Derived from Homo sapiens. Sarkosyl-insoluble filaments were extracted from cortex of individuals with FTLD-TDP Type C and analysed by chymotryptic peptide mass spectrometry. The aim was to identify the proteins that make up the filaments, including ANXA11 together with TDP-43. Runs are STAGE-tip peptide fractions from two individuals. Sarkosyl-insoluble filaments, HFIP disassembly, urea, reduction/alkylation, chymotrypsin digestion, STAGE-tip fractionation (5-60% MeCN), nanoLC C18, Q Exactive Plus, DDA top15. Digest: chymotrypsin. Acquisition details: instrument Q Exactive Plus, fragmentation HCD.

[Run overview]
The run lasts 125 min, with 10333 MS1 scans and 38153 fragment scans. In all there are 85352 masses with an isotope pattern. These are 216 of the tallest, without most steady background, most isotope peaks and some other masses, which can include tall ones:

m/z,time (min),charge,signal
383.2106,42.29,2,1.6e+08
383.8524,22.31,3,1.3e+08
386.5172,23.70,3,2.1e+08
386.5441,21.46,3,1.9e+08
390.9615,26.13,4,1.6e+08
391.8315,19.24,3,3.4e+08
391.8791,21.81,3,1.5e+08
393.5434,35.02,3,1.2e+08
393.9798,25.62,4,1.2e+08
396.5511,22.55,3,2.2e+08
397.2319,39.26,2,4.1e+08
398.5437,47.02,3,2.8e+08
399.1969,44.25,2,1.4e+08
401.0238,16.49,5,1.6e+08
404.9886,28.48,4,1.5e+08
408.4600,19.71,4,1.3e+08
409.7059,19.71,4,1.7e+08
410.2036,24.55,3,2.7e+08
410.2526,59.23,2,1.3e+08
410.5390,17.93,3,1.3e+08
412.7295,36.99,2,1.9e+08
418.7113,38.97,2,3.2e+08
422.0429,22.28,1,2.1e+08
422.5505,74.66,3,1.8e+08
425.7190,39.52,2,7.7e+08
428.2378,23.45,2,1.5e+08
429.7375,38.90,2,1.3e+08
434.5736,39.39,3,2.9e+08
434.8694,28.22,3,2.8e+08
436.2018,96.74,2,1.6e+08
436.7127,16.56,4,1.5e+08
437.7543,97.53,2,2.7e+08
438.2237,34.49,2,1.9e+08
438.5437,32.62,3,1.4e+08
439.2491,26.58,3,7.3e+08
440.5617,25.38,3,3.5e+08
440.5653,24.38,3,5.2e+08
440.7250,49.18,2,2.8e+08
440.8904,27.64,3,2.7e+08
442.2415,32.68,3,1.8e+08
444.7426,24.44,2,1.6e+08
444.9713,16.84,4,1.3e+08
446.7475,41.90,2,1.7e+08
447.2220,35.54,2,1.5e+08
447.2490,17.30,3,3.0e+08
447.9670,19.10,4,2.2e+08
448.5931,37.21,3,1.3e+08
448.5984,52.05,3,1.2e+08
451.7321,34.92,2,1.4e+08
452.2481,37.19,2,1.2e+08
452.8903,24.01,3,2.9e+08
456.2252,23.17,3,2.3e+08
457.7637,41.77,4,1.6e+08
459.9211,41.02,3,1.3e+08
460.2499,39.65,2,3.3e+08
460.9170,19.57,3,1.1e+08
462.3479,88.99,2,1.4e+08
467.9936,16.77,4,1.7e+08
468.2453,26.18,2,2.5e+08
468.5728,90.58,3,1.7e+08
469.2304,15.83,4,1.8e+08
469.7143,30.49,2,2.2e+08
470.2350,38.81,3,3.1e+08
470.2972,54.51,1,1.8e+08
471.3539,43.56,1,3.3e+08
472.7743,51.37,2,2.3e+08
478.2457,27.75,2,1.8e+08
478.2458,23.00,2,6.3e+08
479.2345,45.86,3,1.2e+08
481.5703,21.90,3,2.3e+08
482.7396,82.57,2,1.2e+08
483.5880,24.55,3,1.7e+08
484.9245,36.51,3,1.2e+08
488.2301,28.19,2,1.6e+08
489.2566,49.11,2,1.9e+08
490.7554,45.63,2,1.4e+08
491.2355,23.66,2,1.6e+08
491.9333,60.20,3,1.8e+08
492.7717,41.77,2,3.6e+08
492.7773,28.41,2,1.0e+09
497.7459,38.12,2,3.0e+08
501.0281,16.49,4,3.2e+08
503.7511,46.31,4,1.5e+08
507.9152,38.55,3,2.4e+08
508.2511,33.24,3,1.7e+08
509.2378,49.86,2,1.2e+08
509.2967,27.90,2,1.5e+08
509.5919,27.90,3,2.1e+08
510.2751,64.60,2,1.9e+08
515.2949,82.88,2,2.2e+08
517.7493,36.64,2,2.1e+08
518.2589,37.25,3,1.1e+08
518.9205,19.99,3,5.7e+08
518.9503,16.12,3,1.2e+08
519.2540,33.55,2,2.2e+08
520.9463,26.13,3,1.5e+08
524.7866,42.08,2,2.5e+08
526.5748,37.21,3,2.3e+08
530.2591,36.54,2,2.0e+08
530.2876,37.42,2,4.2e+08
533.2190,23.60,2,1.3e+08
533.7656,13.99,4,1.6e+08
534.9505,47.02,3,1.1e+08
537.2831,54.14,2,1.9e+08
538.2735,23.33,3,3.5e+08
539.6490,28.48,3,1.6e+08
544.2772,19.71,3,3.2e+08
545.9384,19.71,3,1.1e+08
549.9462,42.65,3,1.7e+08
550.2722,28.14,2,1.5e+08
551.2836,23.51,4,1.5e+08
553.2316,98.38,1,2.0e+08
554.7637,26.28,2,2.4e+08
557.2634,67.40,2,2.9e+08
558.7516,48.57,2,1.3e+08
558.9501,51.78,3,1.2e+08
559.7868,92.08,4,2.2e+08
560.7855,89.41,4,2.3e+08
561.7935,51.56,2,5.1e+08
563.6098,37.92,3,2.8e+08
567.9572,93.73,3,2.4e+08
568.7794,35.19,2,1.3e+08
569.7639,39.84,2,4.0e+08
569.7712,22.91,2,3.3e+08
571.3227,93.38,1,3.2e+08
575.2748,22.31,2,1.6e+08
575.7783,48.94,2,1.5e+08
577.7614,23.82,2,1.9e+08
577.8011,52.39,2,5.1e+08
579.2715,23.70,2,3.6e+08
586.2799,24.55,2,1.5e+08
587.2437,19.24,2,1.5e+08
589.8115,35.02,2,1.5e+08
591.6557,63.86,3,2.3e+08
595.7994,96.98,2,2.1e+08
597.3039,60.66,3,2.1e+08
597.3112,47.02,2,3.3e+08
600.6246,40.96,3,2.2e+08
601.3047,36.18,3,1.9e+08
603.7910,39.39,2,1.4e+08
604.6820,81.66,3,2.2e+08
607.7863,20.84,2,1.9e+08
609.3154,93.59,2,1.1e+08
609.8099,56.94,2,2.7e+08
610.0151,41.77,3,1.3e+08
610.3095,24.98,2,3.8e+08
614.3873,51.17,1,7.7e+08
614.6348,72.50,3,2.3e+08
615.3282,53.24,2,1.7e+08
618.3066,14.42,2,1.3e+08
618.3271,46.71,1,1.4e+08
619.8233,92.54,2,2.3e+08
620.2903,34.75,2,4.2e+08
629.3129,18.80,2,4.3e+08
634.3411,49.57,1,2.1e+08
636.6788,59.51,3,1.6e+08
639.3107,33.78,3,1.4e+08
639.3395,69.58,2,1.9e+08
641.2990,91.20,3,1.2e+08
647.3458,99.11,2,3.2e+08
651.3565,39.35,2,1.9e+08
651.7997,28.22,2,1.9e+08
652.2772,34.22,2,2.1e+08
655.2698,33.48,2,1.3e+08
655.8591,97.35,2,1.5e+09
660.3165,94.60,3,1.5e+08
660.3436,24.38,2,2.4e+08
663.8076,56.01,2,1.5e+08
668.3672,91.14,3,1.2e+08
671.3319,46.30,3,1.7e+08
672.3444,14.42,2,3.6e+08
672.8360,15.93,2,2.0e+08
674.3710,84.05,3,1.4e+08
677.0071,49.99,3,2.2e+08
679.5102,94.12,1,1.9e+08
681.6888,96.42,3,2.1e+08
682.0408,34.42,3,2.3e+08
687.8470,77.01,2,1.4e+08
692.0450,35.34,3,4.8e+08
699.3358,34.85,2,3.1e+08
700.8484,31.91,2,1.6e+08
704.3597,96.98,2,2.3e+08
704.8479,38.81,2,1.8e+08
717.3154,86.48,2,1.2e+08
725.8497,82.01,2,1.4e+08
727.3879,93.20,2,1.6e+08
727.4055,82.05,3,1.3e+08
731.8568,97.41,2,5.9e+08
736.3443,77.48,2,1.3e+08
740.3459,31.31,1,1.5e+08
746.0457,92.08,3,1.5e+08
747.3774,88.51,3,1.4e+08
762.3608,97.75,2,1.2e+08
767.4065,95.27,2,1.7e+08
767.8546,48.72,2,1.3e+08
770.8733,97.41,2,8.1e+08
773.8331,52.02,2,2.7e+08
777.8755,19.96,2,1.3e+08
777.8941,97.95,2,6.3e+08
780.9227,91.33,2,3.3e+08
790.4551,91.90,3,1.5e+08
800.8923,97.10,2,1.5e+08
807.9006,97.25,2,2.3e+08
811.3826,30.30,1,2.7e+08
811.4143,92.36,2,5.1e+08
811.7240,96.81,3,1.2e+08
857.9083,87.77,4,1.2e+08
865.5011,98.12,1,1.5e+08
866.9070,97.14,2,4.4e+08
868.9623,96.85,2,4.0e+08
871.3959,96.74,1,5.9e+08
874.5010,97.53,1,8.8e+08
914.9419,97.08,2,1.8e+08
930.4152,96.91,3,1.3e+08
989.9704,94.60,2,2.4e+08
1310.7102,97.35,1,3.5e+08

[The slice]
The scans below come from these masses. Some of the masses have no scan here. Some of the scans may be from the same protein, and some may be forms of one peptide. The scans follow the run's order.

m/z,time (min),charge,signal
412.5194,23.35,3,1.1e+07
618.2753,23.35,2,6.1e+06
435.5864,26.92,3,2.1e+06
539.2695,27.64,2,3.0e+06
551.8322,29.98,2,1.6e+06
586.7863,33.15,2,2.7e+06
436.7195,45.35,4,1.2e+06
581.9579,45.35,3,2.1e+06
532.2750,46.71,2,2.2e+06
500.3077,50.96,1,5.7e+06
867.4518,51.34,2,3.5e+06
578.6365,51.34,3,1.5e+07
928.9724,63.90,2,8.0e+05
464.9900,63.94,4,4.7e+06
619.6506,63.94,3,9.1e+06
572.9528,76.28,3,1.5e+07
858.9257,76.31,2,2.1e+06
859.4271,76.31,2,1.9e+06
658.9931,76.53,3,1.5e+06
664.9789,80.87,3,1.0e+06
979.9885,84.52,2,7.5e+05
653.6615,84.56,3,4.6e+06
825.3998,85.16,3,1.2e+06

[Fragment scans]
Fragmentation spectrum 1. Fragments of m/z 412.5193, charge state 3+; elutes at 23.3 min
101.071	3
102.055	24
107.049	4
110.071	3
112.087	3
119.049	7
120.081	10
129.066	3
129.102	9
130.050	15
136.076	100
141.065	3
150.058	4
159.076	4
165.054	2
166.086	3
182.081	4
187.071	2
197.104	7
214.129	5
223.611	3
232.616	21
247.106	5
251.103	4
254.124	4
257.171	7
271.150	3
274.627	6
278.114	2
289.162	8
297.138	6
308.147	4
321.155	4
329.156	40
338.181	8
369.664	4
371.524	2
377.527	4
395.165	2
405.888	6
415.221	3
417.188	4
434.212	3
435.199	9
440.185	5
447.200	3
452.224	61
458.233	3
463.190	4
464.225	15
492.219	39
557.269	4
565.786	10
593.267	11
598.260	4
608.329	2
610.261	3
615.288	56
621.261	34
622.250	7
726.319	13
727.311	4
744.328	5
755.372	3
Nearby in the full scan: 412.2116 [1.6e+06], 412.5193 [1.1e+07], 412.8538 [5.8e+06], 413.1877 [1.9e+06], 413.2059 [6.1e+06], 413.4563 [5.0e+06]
Peak assignments:
| m/z | ion |
|---|---|
| 182.08 | y1 |
| 338.18 | y2 |
| 452.22 | y3 |
| 615.29 | y4 |
| 308.15 | y4^2 |
| 744.33 | y5 |
| 214.13 | b2 |
| 329.16 | b3 |
| 492.22 | b4 |
| 621.26 | b5 |
| 321.16 | y2-NH3 |
| 434.21 | y3-H2O |
| 435.20 | y3-NH3 |
| 598.26 | y4-NH3 |
| 726.32 | y5-H2O |
| 197.10 | b2-NH3 |
| 464.23 | a4 |
| 593.27 | a5 |
| 271.15 | internal NR |
| 278.11 | internal YN |
| 102.06 | imm. E |
| 112.09 | imm. R-NH3 |
| 136.08 | imm. Y |
Peptide candidates: {"GRDYEYNRY": 0.99}
Source protein: Heterogeneous nuclear ribonucleoprotein U-like protein 2 (HNRNPUL2, Q1KMD3)

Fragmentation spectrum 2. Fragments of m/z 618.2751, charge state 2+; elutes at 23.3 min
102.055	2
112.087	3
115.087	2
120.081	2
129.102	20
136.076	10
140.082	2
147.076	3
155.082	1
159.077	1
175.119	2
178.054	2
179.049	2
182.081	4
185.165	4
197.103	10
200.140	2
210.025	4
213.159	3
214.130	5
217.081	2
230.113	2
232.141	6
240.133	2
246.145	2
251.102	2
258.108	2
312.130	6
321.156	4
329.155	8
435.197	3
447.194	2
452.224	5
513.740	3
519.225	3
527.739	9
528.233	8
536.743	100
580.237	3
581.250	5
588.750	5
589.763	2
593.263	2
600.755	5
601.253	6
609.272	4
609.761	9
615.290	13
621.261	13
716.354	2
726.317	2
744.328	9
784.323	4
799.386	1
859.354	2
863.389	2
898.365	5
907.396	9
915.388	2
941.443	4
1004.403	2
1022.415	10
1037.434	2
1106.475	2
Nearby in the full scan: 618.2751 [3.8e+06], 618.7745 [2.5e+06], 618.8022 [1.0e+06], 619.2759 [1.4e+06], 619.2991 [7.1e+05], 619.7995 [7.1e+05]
Same neutral mass as scan 1, in a different charge state and at about the same time. The peaks in common include scan 1's b2, b3, b5, y1, y3, y4 and y5.
Peak assignments:
| m/z | ion |
|---|---|
| 182.08 | y1 |
| 452.22 | y3 |
| 615.29 | y4 |
| 744.33 | y5 |
| 907.40 | y6 |
| 1022.42 | y7 |
| 589.76 | y8^2 |
| 214.13 | b2 |
| 329.16 | b3 |
| 621.26 | b5 |
| 784.32 | b6 |
| 898.37 | b7 |
| 527.74 | b8^2 |
| 321.16 | y2-NH3 |
| 435.20 | y3-NH3 |
| 726.32 | y5-H2O |
| 1004.40 | y7-H2O |
| 581.25 | y8-NH3^2 |
| 197.10 | b2-NH3 |
| 312.13 | b3-NH3 |
| 1037.43 | b8-NH3 |
| 519.23 | b8-NH3^2 |
| 593.26 | a5 |
| 609.27 | parent-H2O^2 |
| 609.76 | parent-NH3^2 |
| 102.06 | imm. E |
| 112.09 | imm. R-NH3 |
| 136.08 | imm. Y |
Peptide candidates: {"GRDYEYNRY": 0.99}
Source protein: Heterogeneous nuclear ribonucleoprotein U-like protein 2 (HNRNPUL2, Q1KMD3)

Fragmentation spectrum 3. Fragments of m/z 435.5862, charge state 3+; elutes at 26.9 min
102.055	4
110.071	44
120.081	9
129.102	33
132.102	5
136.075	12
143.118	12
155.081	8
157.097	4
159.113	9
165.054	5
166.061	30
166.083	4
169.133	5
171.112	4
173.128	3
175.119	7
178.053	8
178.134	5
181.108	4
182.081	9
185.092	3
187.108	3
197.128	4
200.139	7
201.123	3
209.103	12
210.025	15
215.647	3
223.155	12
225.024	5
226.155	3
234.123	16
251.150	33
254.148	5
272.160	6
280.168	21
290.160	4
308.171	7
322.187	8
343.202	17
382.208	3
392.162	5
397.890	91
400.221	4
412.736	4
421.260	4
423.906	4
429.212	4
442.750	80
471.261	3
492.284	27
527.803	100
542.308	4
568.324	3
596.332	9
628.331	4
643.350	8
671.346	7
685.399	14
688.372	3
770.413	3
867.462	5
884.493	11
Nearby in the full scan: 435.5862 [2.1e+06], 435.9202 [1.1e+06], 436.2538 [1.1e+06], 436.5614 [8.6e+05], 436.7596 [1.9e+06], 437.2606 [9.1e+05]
Peak assignments:
| m/z | ion |
|---|---|
| 175.12 | y1 |
| 215.65 | y3^2 |
| 280.17 | y4^2 |
| 688.37 | y5 |
| 884.49 | y7 |
| 442.75 | y7^2 |
| 492.28 | y8^2 |
| 527.80 | y9^2 |
| 596.33 | y10^2 |
| 397.89 | y10^3 |
| 251.15 | b2 |
| 322.19 | b3 |
| 542.31 | y4-NH3 |
| 671.35 | y5-NH3 |
| 770.41 | y6-NH3 |
| 867.46 | y7-NH3 |
| 223.16 | a2 |
| 143.12 | internal AV-CO |
| 169.13 | internal VP-CO |
| 171.11 | internal AV |
| 181.11 | internal HA-CO |
| 197.13 | internal VP |
| 209.10 | internal HA |
| 308.17 | internal HAV |
| 102.06 | imm. E |
| 110.07 | imm. H |
Peptide candidates: {"IHAVPVEERVR": 0.99}
Source protein: Heterogeneous nuclear ribonucleoprotein U-like protein 2 (HNRNPUL2, Q1KMD3)

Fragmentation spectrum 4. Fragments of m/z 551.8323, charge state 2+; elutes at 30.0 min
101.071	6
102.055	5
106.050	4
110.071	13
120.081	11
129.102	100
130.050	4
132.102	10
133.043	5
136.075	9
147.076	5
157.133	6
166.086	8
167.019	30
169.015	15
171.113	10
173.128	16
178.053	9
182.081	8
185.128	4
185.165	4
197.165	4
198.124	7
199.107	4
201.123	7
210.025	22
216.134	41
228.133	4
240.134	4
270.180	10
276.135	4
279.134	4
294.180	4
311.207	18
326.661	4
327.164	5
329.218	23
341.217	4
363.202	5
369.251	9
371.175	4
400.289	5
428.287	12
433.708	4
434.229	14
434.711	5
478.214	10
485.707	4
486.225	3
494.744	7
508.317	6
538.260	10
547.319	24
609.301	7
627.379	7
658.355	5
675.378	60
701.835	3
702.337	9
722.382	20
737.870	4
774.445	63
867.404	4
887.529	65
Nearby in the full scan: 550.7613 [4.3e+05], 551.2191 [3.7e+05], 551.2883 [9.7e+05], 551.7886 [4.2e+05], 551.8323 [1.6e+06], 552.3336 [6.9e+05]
Peak assignments:
| m/z | ion |
|---|---|
| 363.20 | y3 |
| 547.32 | y5 |
| 675.38 | y6 |
| 774.45 | y7 |
| 887.53 | y8 |
| 508.32 | y9^2 |
| 216.13 | b2 |
| 329.22 | b3 |
| 428.29 | b4 |
| 102.06 | y1-H2O |
| 658.36 | y6-NH3 |
| 198.12 | b2-H2O |
| 199.11 | b2-NH3 |
| 311.21 | b3-H2O |
| 400.29 | a4 |
| 157.13 | internal IA-CO |
| 185.13 | internal IA |
| 228.13 | internal VQ |
| 341.22 | internal LVQ |
| 101.07 | imm. Q |
Peptide candidates: {"SKLVQIASRT": 0.99}
Source protein: Heterogeneous nuclear ribonucleoprotein U-like protein 2 (HNRNPUL2, Q1KMD3)

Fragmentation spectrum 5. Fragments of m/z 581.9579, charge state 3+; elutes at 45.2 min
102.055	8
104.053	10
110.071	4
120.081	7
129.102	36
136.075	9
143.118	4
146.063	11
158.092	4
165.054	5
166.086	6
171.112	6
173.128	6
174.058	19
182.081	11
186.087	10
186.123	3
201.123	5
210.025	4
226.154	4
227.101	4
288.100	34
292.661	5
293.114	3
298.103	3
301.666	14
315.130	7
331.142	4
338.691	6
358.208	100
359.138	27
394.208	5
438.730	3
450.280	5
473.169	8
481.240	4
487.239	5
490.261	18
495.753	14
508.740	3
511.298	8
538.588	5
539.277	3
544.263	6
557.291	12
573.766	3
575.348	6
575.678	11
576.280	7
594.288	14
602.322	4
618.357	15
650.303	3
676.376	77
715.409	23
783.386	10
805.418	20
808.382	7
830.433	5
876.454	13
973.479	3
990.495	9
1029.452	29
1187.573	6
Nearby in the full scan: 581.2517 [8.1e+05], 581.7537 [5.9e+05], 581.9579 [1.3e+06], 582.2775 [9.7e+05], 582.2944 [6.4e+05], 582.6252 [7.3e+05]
Peak assignments:
| m/z | ion |
|---|---|
| 490.26 | y4 |
| 618.36 | y5 |
| 715.41 | y6 |
| 358.21 | y6^2 |
| 830.43 | y7 |
| 481.24 | y8^2 |
| 1187.57 | y10 |
| 594.29 | y10^2 |
| 808.38 | y14^2 |
| 186.12 | b2 |
| 557.29 | b5 |
| 783.39 | b7 |
| 1029.45 | b9 |
| 539.28 | b5-H2O |
| 576.28 | parent-NH3^3 |
| 473.17 | internal PEMD |
| 102.06 | imm. E |
| 104.05 | imm. M |
Peptide candidates: {"KGLEEPEMDPKSRDL": 0.99}
Source protein: Heterogeneous nuclear ribonucleoprotein U-like protein 2 (HNRNPUL2, Q1KMD3)

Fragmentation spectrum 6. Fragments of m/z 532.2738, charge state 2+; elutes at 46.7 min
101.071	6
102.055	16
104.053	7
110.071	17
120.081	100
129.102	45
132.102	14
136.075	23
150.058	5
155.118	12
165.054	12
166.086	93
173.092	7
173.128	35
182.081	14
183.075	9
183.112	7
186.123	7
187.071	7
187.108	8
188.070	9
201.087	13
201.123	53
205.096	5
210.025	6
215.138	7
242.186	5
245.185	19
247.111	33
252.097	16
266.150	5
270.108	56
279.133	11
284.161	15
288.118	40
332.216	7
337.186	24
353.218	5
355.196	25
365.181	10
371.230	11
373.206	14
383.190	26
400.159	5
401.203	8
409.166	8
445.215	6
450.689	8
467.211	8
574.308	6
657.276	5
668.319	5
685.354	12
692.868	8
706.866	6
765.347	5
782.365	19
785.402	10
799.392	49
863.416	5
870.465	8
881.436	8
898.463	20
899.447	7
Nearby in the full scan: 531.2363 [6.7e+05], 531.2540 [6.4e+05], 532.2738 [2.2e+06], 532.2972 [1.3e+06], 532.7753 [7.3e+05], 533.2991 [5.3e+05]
Peak assignments:
| m/z | ion |
|---|---|
| 166.09 | y1 |
| 242.19 | b2 |
| 371.23 | b3 |
| 685.35 | b6 |
| 799.39 | b7 |
| 898.46 | b8 |
| 353.22 | b3-H2O |
| 668.32 | b6-NH3 |
| 782.37 | b7-NH3 |
| 881.44 | b8-NH3 |
| 870.47 | a8 |
| 101.07 | imm. Q |
| 102.06 | imm. E |
| 120.08 | imm. F |
Peptide candidates: {"KLEQGENVF": 0.99}
Source protein: Complement C1q subcomponent subunit B (C1QB, P02746)

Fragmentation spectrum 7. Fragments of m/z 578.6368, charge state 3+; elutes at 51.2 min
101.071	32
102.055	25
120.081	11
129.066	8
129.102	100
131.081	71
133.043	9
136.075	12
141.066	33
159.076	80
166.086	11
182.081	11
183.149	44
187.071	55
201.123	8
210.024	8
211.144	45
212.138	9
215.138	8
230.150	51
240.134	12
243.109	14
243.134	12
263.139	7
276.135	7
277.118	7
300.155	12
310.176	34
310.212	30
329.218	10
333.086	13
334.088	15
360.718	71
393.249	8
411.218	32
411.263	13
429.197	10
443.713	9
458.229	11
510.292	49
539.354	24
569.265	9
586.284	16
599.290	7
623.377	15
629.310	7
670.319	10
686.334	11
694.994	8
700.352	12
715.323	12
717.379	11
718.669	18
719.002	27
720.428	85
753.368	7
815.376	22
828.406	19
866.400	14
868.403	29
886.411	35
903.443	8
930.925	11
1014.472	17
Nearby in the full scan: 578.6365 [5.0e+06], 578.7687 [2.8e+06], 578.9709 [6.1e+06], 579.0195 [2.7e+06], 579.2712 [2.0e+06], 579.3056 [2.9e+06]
Peak assignments:
| m/z | ion |
|---|---|
| 182.08 | y1 |
| 310.18 | y2 |
| 510.29 | y4 |
| 623.38 | y5 |
| 720.43 | y6 |
| 360.72 | y6^2 |
| 187.07 | b2 |
| 300.16 | b3 |
| 429.20 | b4 |
| 686.33 | b6 |
| 815.38 | b7 |
| 886.41 | b8 |
| 443.71 | b8^2 |
| 1014.47 | b9 |
| 868.40 | b8-H2O |
| 159.08 | a2 |
| 183.15 | internal PI-CO |
| 201.12 | internal VT |
| 211.14 | internal PI |
| 212.14 | internal TK-H2O |
| 215.14 | internal EL-CO |
| 230.15 | internal TK |
| 243.13 | internal EL |
| 310.21 | internal PIV |
| 329.22 | internal VTK |
| 539.35 | internal PIVTK |
| 101.07 | imm. Q |
| 102.06 | imm. E |
| 136.08 | imm. Y |
Peptide candidates: {"GELEKEEAQPIVTKY": 0.99}
Source protein: Heterogeneous nuclear ribonucleoprotein U-like protein 2 (HNRNPUL2, Q1KMD3)

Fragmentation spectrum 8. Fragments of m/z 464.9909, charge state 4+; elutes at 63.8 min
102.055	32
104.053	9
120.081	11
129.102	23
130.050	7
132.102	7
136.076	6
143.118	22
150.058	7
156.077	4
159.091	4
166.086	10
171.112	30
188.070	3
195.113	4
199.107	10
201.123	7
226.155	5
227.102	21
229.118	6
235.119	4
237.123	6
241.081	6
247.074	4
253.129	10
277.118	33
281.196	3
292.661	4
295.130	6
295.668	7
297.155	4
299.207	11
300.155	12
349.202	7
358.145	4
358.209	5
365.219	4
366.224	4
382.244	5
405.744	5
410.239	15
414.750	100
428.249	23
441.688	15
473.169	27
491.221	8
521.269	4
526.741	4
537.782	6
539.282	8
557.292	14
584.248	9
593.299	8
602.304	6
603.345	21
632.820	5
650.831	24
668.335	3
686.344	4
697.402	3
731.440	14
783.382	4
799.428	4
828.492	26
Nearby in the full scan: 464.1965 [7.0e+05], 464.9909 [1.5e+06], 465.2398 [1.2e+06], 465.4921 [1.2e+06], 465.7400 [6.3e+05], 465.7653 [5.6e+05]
Compared with scan 5, the neutral mass is about 113.08 Da heavier. Shared peaks include scan 5's b5 and b7. Shifted by that mass, divided by the ion's charge: scan 5's b2 to 299.21 (b3 here), y4 to 603.35 (y5 here), y5 to 731.44 (y6 here), y6 to 828.49 (y7 here), y6^2 to 414.75 (y7^2 here).
Peak assignments:
| m/z | ion |
|---|---|
| 132.10 | y1 |
| 603.35 | y5 |
| 731.44 | y6 |
| 366.22 | y6^2 |
| 828.49 | y7 |
| 414.75 | y7^2 |
| 537.78 | y9^2 |
| 602.30 | y10^2 |
| 650.83 | y11^2 |
| 299.21 | b3 |
| 428.25 | b4 |
| 557.29 | b5 |
| 783.38 | b7 |
| 405.74 | y7-H2O^2 |
| 593.30 | y10-H2O^2 |
| 281.20 | b3-H2O |
| 410.24 | b4-H2O |
| 539.28 | b5-H2O |
| 143.12 | internal GL-CO |
| 171.11 | internal GL |
| 199.11 | internal EP-CO |
| 201.12 | internal DL-CO |
| 226.16 | internal PK |
| 227.10 | internal EP |
| 229.12 | internal DL |
| 247.07 | internal MD |
| 300.16 | internal GLE |
| 358.15 | internal PEM |
| 473.17 | internal PEMD |
| 697.40 | internal PKSRDL |
| 102.06 | imm. E |
| 104.05 | imm. M |
Peptide candidates: {"KGLEEPEMDPKSRDLL": 0.99}
Source protein: Heterogeneous nuclear ribonucleoprotein U-like protein 2 (HNRNPUL2, Q1KMD3)

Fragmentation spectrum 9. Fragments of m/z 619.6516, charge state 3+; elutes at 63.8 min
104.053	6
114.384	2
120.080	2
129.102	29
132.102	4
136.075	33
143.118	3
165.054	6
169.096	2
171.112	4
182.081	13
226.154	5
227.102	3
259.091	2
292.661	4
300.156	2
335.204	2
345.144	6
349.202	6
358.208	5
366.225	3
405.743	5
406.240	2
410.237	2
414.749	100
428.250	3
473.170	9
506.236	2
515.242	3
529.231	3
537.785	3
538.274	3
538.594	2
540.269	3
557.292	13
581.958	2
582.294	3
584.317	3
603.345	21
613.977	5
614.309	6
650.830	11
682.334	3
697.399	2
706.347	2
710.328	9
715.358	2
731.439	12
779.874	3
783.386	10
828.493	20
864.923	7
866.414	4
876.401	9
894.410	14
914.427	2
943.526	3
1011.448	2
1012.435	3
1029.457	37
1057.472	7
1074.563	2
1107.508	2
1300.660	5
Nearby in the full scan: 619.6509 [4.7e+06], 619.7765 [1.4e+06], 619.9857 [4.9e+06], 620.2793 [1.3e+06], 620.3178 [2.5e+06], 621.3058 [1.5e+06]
The same neutral mass as scan 8, in a different charge state and at about the same time. Shared peaks include that scan's y1, y5, y6, y6^2, y7, y7^2, y9^2 and y11^2.
Peak assignments:
| m/z | ion |
|---|---|
| 132.10 | y1 |
| 603.35 | y5 |
| 731.44 | y6 |
| 366.23 | y6^2 |
| 828.49 | y7 |
| 414.75 | y7^2 |
| 943.53 | y8 |
| 1074.56 | y9 |
| 537.79 | y9^2 |
| 1300.66 | y11 |
| 650.83 | y11^2 |
| 715.36 | y12^2 |
| 779.87 | y13^2 |
| 864.92 | y15^2 |
| 428.25 | b4 |
| 557.29 | b5 |
| 783.39 | b7 |
| 914.43 | b8 |
| 1029.46 | b9 |
| 405.74 | y7-H2O^2 |
| 406.24 | y7-NH3^2 |
| 706.35 | y12-H2O^2 |
| 169.10 | b2-NH3 |
| 410.24 | b4-H2O |
| 540.27 | b5-NH3 |
| 1011.45 | b9-H2O |
| 1012.44 | b9-NH3 |
| 613.98 | parent-NH3^3 |
| 143.12 | internal GL-CO |
| 171.11 | internal GL |
| 226.15 | internal PK |
| 227.10 | internal EP |
| 259.09 | internal EE |
| 300.16 | internal GLE |
| 473.17 | internal PEMD |
| 584.32 | internal PKSRD |
| 697.40 | internal PKSRDL |
| 104.05 | imm. M |
| 614.31 | parent-NH3^3 isotope |
Peptide candidates: {"KGLEEPEMDPKSRDLL": 0.99}
Source protein: Heterogeneous nuclear ribonucleoprotein U-like protein 2 (HNRNPUL2, Q1KMD3)

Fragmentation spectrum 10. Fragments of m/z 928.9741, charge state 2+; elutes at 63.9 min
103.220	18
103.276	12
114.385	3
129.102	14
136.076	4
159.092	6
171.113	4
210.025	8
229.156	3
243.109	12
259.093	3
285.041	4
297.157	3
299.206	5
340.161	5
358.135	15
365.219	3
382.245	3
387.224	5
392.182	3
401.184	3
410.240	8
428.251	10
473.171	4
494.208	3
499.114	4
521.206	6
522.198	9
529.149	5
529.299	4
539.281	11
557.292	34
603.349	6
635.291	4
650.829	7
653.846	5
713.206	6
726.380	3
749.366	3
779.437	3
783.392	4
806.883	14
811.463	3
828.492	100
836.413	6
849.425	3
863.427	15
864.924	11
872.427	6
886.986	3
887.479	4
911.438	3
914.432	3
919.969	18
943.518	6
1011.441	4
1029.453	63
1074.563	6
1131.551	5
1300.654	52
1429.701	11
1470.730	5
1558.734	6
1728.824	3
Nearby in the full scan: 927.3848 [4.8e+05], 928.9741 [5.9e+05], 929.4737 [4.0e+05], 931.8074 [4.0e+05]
The same neutral mass as scan 9, at another charge and at about the same time. The peaks in common include that scan's b9, y5, y7, y8, y9, y11, y11^2 and y15^2.
Peak assignments:
| m/z | ion |
|---|---|
| 603.35 | y5 |
| 828.49 | y7 |
| 943.52 | y8 |
| 1074.56 | y9 |
| 1300.65 | y11 |
| 650.83 | y11^2 |
| 1429.70 | y12 |
| 1558.73 | y13 |
| 836.41 | y14^2 |
| 1728.82 | y15 |
| 864.92 | y15^2 |
| 299.21 | b3 |
| 428.25 | b4 |
| 557.29 | b5 |
| 783.39 | b7 |
| 914.43 | b8 |
| 1029.45 | b9 |
| 749.37 | b13^2 |
| 806.88 | b14^2 |
| 863.43 | b15^2 |
| 811.46 | y7-NH3 |
| 410.24 | b4-H2O |
| 539.28 | b5-H2O |
| 1011.44 | b9-H2O |
| 529.30 | a5 |
| 919.97 | parent-H2O^2 |
| 171.11 | internal GL |
| 259.09 | internal EE |
| 473.17 | internal PEMD |
Peptide candidates: {"KGLEEPEMDPKSRDLL": 0.99}
Source protein: Heterogeneous nuclear ribonucleoprotein U-like protein 2 (HNRNPUL2, Q1KMD3)

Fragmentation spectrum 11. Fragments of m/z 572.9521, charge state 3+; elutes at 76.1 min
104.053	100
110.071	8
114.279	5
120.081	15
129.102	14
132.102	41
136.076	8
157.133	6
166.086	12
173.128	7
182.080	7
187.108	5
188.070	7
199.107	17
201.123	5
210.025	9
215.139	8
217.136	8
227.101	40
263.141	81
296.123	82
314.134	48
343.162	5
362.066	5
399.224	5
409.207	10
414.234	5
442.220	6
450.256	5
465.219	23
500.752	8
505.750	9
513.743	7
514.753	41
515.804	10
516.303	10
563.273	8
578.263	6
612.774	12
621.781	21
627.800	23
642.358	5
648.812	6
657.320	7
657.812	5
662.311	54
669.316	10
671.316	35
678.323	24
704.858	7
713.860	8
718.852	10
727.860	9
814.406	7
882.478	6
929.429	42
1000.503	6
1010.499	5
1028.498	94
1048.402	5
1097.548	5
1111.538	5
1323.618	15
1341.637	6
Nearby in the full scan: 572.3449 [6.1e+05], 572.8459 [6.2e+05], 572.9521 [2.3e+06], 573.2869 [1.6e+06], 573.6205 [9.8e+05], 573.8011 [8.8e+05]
Peak assignments:
| m/z | ion |
|---|---|
| 132.10 | y1 |
| 263.14 | y2 |
| 642.36 | b5 |
| 814.41 | b7 |
| 929.43 | b8 |
| 465.22 | b8^2 |
| 1028.50 | b9 |
| 514.75 | b9^2 |
| 627.80 | b11^2 |
| 671.32 | b12^2 |
| 727.86 | b13^2 |
| 505.75 | b9-H2O^2 |
| 1323.62 | b12-H2O |
| 662.31 | b12-H2O^2 |
| 718.85 | b13-H2O^2 |
| 1000.50 | a9 |
| 173.13 | internal SI-CO |
| 199.11 | internal PE-CO |
| 201.12 | internal SI |
| 227.10 | internal PE |
| 296.12 | internal PES-H2O |
| 314.13 | internal PES |
| 104.05 | imm. M |
Peptide candidates: {"RKEVEGDDVPESIML": 0.98}
Source protein: Heterogeneous nuclear ribonucleoprotein U-like protein 2 (HNRNPUL2, Q1KMD3)

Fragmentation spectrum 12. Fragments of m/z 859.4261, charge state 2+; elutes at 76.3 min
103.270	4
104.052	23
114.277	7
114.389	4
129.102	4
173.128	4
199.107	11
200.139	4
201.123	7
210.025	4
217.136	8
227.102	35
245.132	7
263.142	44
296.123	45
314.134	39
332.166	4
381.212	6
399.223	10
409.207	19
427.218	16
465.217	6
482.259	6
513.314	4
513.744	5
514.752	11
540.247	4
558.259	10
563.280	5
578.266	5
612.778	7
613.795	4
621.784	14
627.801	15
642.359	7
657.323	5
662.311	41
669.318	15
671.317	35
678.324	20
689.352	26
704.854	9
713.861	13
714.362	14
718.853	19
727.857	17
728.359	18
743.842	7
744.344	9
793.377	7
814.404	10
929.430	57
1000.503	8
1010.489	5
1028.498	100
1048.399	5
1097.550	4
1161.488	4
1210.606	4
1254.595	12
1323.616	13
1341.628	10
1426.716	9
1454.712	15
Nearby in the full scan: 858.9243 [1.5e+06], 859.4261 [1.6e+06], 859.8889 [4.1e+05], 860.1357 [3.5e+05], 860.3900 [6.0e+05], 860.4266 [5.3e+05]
Peak assignments:
| m/z | ion |
|---|---|
| 263.14 | y2 |
| 689.35 | y6 |
| 513.31 | b4 |
| 642.36 | b5 |
| 814.40 | b7 |
| 929.43 | b8 |
| 465.22 | b8^2 |
| 1028.50 | b9 |
| 514.75 | b9^2 |
| 563.28 | b10^2 |
| 1254.60 | b11 |
| 627.80 | b11^2 |
| 1341.63 | b12 |
| 671.32 | b12^2 |
| 1454.71 | b13 |
| 727.86 | b13^2 |
| 793.38 | b14^2 |
| 245.13 | y2-H2O |
| 1010.49 | b9-H2O |
| 1323.62 | b12-H2O |
| 662.31 | b12-H2O^2 |
| 718.85 | b13-H2O^2 |
| 1000.50 | a9 |
| 1426.72 | a13 |
| 173.13 | internal SI-CO |
| 199.11 | internal PE-CO |
| 201.12 | internal SI |
| 227.10 | internal PE |
| 296.12 | internal PES-H2O |
| 314.13 | internal PES |
| 332.17 | internal SIM |
| 427.22 | internal PESI |
| 558.26 | internal PESIM |
| 104.05 | imm. M |
| 728.36 | b13^2 isotope |
Peptide candidates: {"RKEVEGDDVPESIML at M+1": 0.99}
Source protein: Heterogeneous nuclear ribonucleoprotein U-like protein 2 (HNRNPUL2, Q1KMD3)

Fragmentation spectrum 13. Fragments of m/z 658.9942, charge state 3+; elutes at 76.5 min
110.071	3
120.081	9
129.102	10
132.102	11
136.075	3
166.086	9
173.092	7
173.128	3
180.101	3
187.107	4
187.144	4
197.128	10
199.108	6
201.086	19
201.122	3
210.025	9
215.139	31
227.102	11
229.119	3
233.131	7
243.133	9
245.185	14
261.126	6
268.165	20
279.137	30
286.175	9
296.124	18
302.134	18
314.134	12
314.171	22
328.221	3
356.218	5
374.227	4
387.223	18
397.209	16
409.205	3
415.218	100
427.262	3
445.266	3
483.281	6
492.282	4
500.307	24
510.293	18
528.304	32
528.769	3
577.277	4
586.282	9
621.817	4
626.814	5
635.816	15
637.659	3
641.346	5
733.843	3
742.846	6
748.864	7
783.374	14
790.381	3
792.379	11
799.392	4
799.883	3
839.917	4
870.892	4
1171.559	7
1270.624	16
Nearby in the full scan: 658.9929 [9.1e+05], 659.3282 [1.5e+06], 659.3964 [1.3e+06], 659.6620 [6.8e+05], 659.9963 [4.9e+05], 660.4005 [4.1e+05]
Peak assignments:
| m/z | ion |
|---|---|
| 132.10 | y1 |
| 279.14 | y2 |
| 243.13 | b2 |
| 528.77 | b9^2 |
| 1171.56 | b10 |
| 586.28 | b10^2 |
| 1270.62 | b11 |
| 635.82 | b11^2 |
| 748.86 | b13^2 |
| 792.38 | b14^2 |
| 261.13 | y2-H2O |
| 328.22 | y3-CH4SO |
| 641.35 | y6-CH4SO |
| 577.28 | b10-H2O^2 |
| 626.81 | b11-H2O^2 |
| 783.37 | b14-H2O^2 |
| 839.92 | b15-H2O^2 |
| 215.14 | a2 |
| 637.66 | parent-CH4SO^3 |
| 296.12 | internal PES-H2O |
| 314.13 | internal PES |
Peptide candidates: {"ELRKEVEGDDVPESIM[Oxidation]L": 0.99}
Source protein: Heterogeneous nuclear ribonucleoprotein U-like protein 2 (HNRNPUL2, Q1KMD3)

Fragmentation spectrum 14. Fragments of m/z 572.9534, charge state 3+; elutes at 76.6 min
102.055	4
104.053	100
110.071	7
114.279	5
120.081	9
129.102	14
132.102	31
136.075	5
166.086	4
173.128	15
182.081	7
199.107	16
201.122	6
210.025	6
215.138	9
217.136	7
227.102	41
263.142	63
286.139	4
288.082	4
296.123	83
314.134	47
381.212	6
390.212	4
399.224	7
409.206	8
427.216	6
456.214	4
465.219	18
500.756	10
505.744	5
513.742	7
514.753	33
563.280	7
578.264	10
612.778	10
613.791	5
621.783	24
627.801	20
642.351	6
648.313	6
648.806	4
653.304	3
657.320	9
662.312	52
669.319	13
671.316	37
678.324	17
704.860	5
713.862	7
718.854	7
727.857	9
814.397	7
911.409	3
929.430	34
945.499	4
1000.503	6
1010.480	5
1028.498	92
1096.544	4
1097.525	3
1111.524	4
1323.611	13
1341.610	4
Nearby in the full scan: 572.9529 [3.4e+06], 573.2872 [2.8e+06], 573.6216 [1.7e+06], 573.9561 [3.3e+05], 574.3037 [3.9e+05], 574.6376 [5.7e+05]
Same precursor as scan 11. Shared peaks include that scan's b8^2, b9, b9^2, b11^2, b12^2, b13^2, y1 and y2.
Peak assignments:
| m/z | ion |
|---|---|
| 132.10 | y1 |
| 263.14 | y2 |
| 642.35 | b5 |
| 814.40 | b7 |
| 929.43 | b8 |
| 465.22 | b8^2 |
| 1028.50 | b9 |
| 514.75 | b9^2 |
| 563.28 | b10^2 |
| 627.80 | b11^2 |
| 671.32 | b12^2 |
| 727.86 | b13^2 |
| 456.21 | b8-H2O^2 |
| 1010.48 | b9-H2O |
| 505.74 | b9-H2O^2 |
| 1323.61 | b12-H2O |
| 662.31 | b12-H2O^2 |
| 718.85 | b13-H2O^2 |
| 1000.50 | a9 |
| 173.13 | internal SI-CO |
| 199.11 | internal PE-CO |
| 201.12 | internal SI |
| 227.10 | internal PE |
| 286.14 | internal VEG |
| 288.08 | internal GDD |
| 296.12 | internal PES-H2O |
| 314.13 | internal PES |
| 427.22 | internal PESI |
| 102.06 | imm. E |
| 104.05 | imm. M |
Peptide candidates: {"RKEVEGDDVPESIML": 0.99}
Source protein: Heterogeneous nuclear ribonucleoprotein U-like protein 2 (HNRNPUL2, Q1KMD3)

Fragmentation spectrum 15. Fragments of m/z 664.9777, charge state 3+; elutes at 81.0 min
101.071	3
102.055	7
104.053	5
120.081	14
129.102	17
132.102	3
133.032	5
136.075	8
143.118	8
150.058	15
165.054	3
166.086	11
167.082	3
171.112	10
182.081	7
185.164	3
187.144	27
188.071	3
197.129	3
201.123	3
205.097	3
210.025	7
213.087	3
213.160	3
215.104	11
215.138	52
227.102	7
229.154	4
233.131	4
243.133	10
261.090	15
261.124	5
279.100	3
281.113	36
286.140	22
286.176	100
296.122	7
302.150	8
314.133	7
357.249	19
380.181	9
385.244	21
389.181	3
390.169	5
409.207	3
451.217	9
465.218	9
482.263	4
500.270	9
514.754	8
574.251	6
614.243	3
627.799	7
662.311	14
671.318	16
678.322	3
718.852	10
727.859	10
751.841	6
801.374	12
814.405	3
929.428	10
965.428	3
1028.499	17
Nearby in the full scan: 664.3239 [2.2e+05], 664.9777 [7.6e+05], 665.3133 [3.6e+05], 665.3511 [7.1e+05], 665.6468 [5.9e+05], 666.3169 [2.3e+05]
Against scan 14, the neutral mass is about 276.07 Da heavier. Shared peaks include that scan's b7, b8, b8^2, b9, b9^2, b11^2, b12^2 and b13^2.
Peak assignments:
| m/z | ion |
|---|---|
| 150.06 | y1 |
| 279.10 | y2 |
| 965.43 | y8 |
| 814.41 | b7 |
| 929.43 | b8 |
| 465.22 | b8^2 |
| 1028.50 | b9 |
| 514.75 | b9^2 |
| 627.80 | b11^2 |
| 671.32 | b12^2 |
| 727.86 | b13^2 |
| 801.37 | b14^2 |
| 261.09 | y2-H2O |
| 662.31 | b12-H2O^2 |
| 718.85 | b13-H2O^2 |
| 286.14 | internal VEG |
| 296.12 | internal PES-H2O |
| 314.13 | internal PES |
| 390.17 | internal M[Oxidation]LE |
| 574.25 | internal PESIM[Oxidation] |
| 102.06 | imm. E |
| 104.05 | imm. M |
Peptide candidates: {"RKEVEGDDVPESIM[Oxidation]LEM": 0.99}
Source protein: Heterogeneous nuclear ribonucleoprotein U-like protein 2 (HNRNPUL2, Q1KMD3)

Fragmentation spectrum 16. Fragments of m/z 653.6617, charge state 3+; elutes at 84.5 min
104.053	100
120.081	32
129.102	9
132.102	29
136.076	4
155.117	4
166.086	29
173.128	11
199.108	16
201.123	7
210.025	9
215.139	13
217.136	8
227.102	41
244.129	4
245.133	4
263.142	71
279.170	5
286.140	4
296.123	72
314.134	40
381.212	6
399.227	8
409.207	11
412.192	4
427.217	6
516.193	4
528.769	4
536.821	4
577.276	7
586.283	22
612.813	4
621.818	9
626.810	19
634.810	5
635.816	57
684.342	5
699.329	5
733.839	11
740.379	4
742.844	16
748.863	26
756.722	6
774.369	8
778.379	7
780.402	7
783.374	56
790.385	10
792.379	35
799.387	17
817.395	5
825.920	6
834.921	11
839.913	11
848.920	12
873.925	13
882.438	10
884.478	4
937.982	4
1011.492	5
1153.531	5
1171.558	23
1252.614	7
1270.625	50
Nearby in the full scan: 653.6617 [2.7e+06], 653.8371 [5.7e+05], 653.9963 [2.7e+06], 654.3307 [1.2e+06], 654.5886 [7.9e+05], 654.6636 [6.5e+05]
Against scan 13, the neutral mass is about 16.00 Da lighter. Recurring here: that scan's b9^2, b10, b10^2, b11, b11^2, b13^2, b14^2 and y1. Moved by the same mass: that scan's y2 to 263.14.
Peak assignments:
| m/z | ion |
|---|---|
| 132.10 | y1 |
| 263.14 | y2 |
| 884.48 | b7 |
| 528.77 | b9^2 |
| 1171.56 | b10 |
| 586.28 | b10^2 |
| 1270.63 | b11 |
| 635.82 | b11^2 |
| 684.34 | b12^2 |
| 748.86 | b13^2 |
| 792.38 | b14^2 |
| 848.92 | b15^2 |
| 245.13 | y2-H2O |
| 577.28 | b10-H2O^2 |
| 1252.61 | b11-H2O |
| 626.81 | b11-H2O^2 |
| 783.37 | b14-H2O^2 |
| 839.91 | b15-H2O^2 |
| 215.14 | a2 |
| 173.13 | internal SI-CO |
| 199.11 | internal PE-CO |
| 201.12 | internal SI |
| 227.10 | internal PE |
| 286.14 | internal VEG |
| 296.12 | internal PES-H2O |
| 314.13 | internal PES |
| 427.22 | internal PESI |
| 104.05 | imm. M |
Peptide candidates: {"ELRKEVEGDDVPESIML": 0.99}
Source protein: Heterogeneous nuclear ribonucleoprotein U-like protein 2 (HNRNPUL2, Q1KMD3)

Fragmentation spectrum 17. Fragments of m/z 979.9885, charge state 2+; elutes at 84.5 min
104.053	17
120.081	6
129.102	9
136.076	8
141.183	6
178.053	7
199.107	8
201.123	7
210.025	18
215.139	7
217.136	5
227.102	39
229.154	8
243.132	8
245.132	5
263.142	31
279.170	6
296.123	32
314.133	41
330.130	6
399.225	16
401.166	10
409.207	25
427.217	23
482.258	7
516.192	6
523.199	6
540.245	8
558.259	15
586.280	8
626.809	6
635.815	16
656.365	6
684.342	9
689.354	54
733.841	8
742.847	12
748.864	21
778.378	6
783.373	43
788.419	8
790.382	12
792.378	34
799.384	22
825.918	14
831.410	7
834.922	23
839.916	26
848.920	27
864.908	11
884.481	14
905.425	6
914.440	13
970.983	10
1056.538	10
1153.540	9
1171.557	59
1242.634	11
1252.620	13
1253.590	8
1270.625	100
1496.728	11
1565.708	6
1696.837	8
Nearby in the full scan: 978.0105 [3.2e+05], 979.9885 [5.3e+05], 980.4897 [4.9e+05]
The same neutral mass as scan 16, in a different charge state and at about the same time. Recurring here: scan 16's b10^2, b11, b11^2, b12^2, b13^2, b14^2, b15^2 and y2.
Peak assignments:
| m/z | ion |
|---|---|
| 263.14 | y2 |
| 689.35 | y6 |
| 788.42 | y7 |
| 243.13 | b2 |
| 656.37 | b5 |
| 884.48 | b7 |
| 1056.54 | b9 |
| 1171.56 | b10 |
| 586.28 | b10^2 |
| 1270.63 | b11 |
| 635.82 | b11^2 |
| 684.34 | b12^2 |
| 1496.73 | b13 |
| 748.86 | b13^2 |
| 792.38 | b14^2 |
| 1696.84 | b15 |
| 848.92 | b15^2 |
| 914.44 | b16^2 |
| 245.13 | y2-H2O |
| 1153.54 | b10-H2O |
| 1252.62 | b11-H2O |
| 1253.59 | b11-NH3 |
| 626.81 | b11-H2O^2 |
| 783.37 | b14-H2O^2 |
| 839.92 | b15-H2O^2 |
| 215.14 | a2 |
| 1242.63 | a11 |
| 970.98 | parent-H2O^2 |
| 199.11 | internal PE-CO |
| 201.12 | internal SI |
| 227.10 | internal PE |
| 296.12 | internal PES-H2O |
| 314.13 | internal PES |
| 330.13 | internal DDV |
| 401.17 | internal VEGD |
| 427.22 | internal PESI |
| 558.26 | internal PESIM |
| 104.05 | imm. M |
Peptide candidates: {"ELRKEVEGDDVPESIML": 0.99}
Source protein: Heterogeneous nuclear ribonucleoprotein U-like protein 2 (HNRNPUL2, Q1KMD3)

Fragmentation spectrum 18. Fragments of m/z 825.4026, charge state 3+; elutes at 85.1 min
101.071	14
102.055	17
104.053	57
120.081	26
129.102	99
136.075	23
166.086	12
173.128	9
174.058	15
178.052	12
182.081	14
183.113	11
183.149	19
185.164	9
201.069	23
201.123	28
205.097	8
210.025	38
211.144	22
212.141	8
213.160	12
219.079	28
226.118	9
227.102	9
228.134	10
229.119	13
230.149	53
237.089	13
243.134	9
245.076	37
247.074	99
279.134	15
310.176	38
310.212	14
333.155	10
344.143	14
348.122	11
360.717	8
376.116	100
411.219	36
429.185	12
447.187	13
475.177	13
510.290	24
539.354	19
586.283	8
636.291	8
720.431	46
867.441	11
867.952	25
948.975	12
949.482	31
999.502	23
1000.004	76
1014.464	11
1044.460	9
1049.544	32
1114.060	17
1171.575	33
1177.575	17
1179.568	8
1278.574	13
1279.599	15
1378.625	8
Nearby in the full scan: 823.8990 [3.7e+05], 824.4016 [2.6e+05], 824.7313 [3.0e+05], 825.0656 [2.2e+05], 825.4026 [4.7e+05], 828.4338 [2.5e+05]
Peak assignments:
| m/z | ion |
|---|---|
| 182.08 | y1 |
| 310.18 | y2 |
| 411.22 | y3 |
| 510.29 | y4 |
| 720.43 | y6 |
| 360.72 | y6^2 |
| 867.44 | y15^2 |
| 948.98 | y16^2 |
| 999.50 | y17^2 |
| 247.07 | b2 |
| 376.12 | b3 |
| 475.18 | b4 |
| 219.08 | a2 |
| 348.12 | a3 |
| 447.19 | a4 |
| 310.21 | internal PIV |
| 344.14 | internal DEV |
| 539.35 | internal PIVTK |
| 101.07 | imm. Q |
| 102.06 | imm. E |
| 104.05 | imm. M |
| 136.08 | imm. Y |
| 949.48 | y16^2 isotope |
| 1000.00 | y17^2 isotope |
Peptide candidates: {"MDEVTYGELEKEEAQPIVTKY at M+2": 0.95, "MDEVTYGELEKEEAQ[Deamidated]PIVTKY at M+1": 0.05}
Deamidation and a 13C precursor both add about 1 Da.
Source protein: Heterogeneous nuclear ribonucleoprotein U-like protein 2 (HNRNPUL2, Q1KMD3)

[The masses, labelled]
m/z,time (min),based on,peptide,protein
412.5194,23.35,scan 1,GRDYEYNRY,HNRNPUL2
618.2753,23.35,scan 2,GRDYEYNRY,HNRNPUL2
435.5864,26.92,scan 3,IHAVPVEERVR,HNRNPUL2
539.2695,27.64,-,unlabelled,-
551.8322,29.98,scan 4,SKLVQIASRT,HNRNPUL2
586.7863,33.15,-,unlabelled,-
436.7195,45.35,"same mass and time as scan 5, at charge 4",KGLEEPEMDPKSRDL,HNRNPUL2
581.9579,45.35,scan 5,KGLEEPEMDPKSRDL,HNRNPUL2
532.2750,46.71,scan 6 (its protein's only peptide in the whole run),KLEQGENVF,C1QB (rests on one peptide)
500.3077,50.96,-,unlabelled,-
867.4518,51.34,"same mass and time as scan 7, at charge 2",GELEKEEAQPIVTKY,HNRNPUL2
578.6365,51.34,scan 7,GELEKEEAQPIVTKY,HNRNPUL2
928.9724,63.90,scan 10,KGLEEPEMDPKSRDLL,HNRNPUL2
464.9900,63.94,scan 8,KGLEEPEMDPKSRDLL,HNRNPUL2
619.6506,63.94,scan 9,KGLEEPEMDPKSRDLL,HNRNPUL2
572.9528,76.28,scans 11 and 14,RKEVEGDDVPESIML,HNRNPUL2
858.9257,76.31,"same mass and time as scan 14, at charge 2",RKEVEGDDVPESIML,HNRNPUL2
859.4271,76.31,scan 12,RKEVEGDDVPESIML at M+1,HNRNPUL2
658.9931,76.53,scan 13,ELRKEVEGDDVPESIM[Oxidation]L,HNRNPUL2
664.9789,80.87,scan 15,RKEVEGDDVPESIM[Oxidation]LEM,HNRNPUL2
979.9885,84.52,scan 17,ELRKEVEGDDVPESIML,HNRNPUL2
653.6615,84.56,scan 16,ELRKEVEGDDVPESIML,HNRNPUL2
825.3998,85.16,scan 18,MDEVTYGELEKEEAQPIVTKY at M+2,HNRNPUL2

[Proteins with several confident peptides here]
- Scans 1, 2, 3, 4, 5, 7, 8, 9, 10, 11, 12, 13, 14, 15, 16, 17 and 18: 10 peptides of Heterogeneous nuclear ribonucleoprotein U-like protein 2 (HNRNPUL2, Q1KMD3). These scans cover residues 431-441, 496-511, 520-529, 574-592, 605-625 and 703-711 of its 747 residues.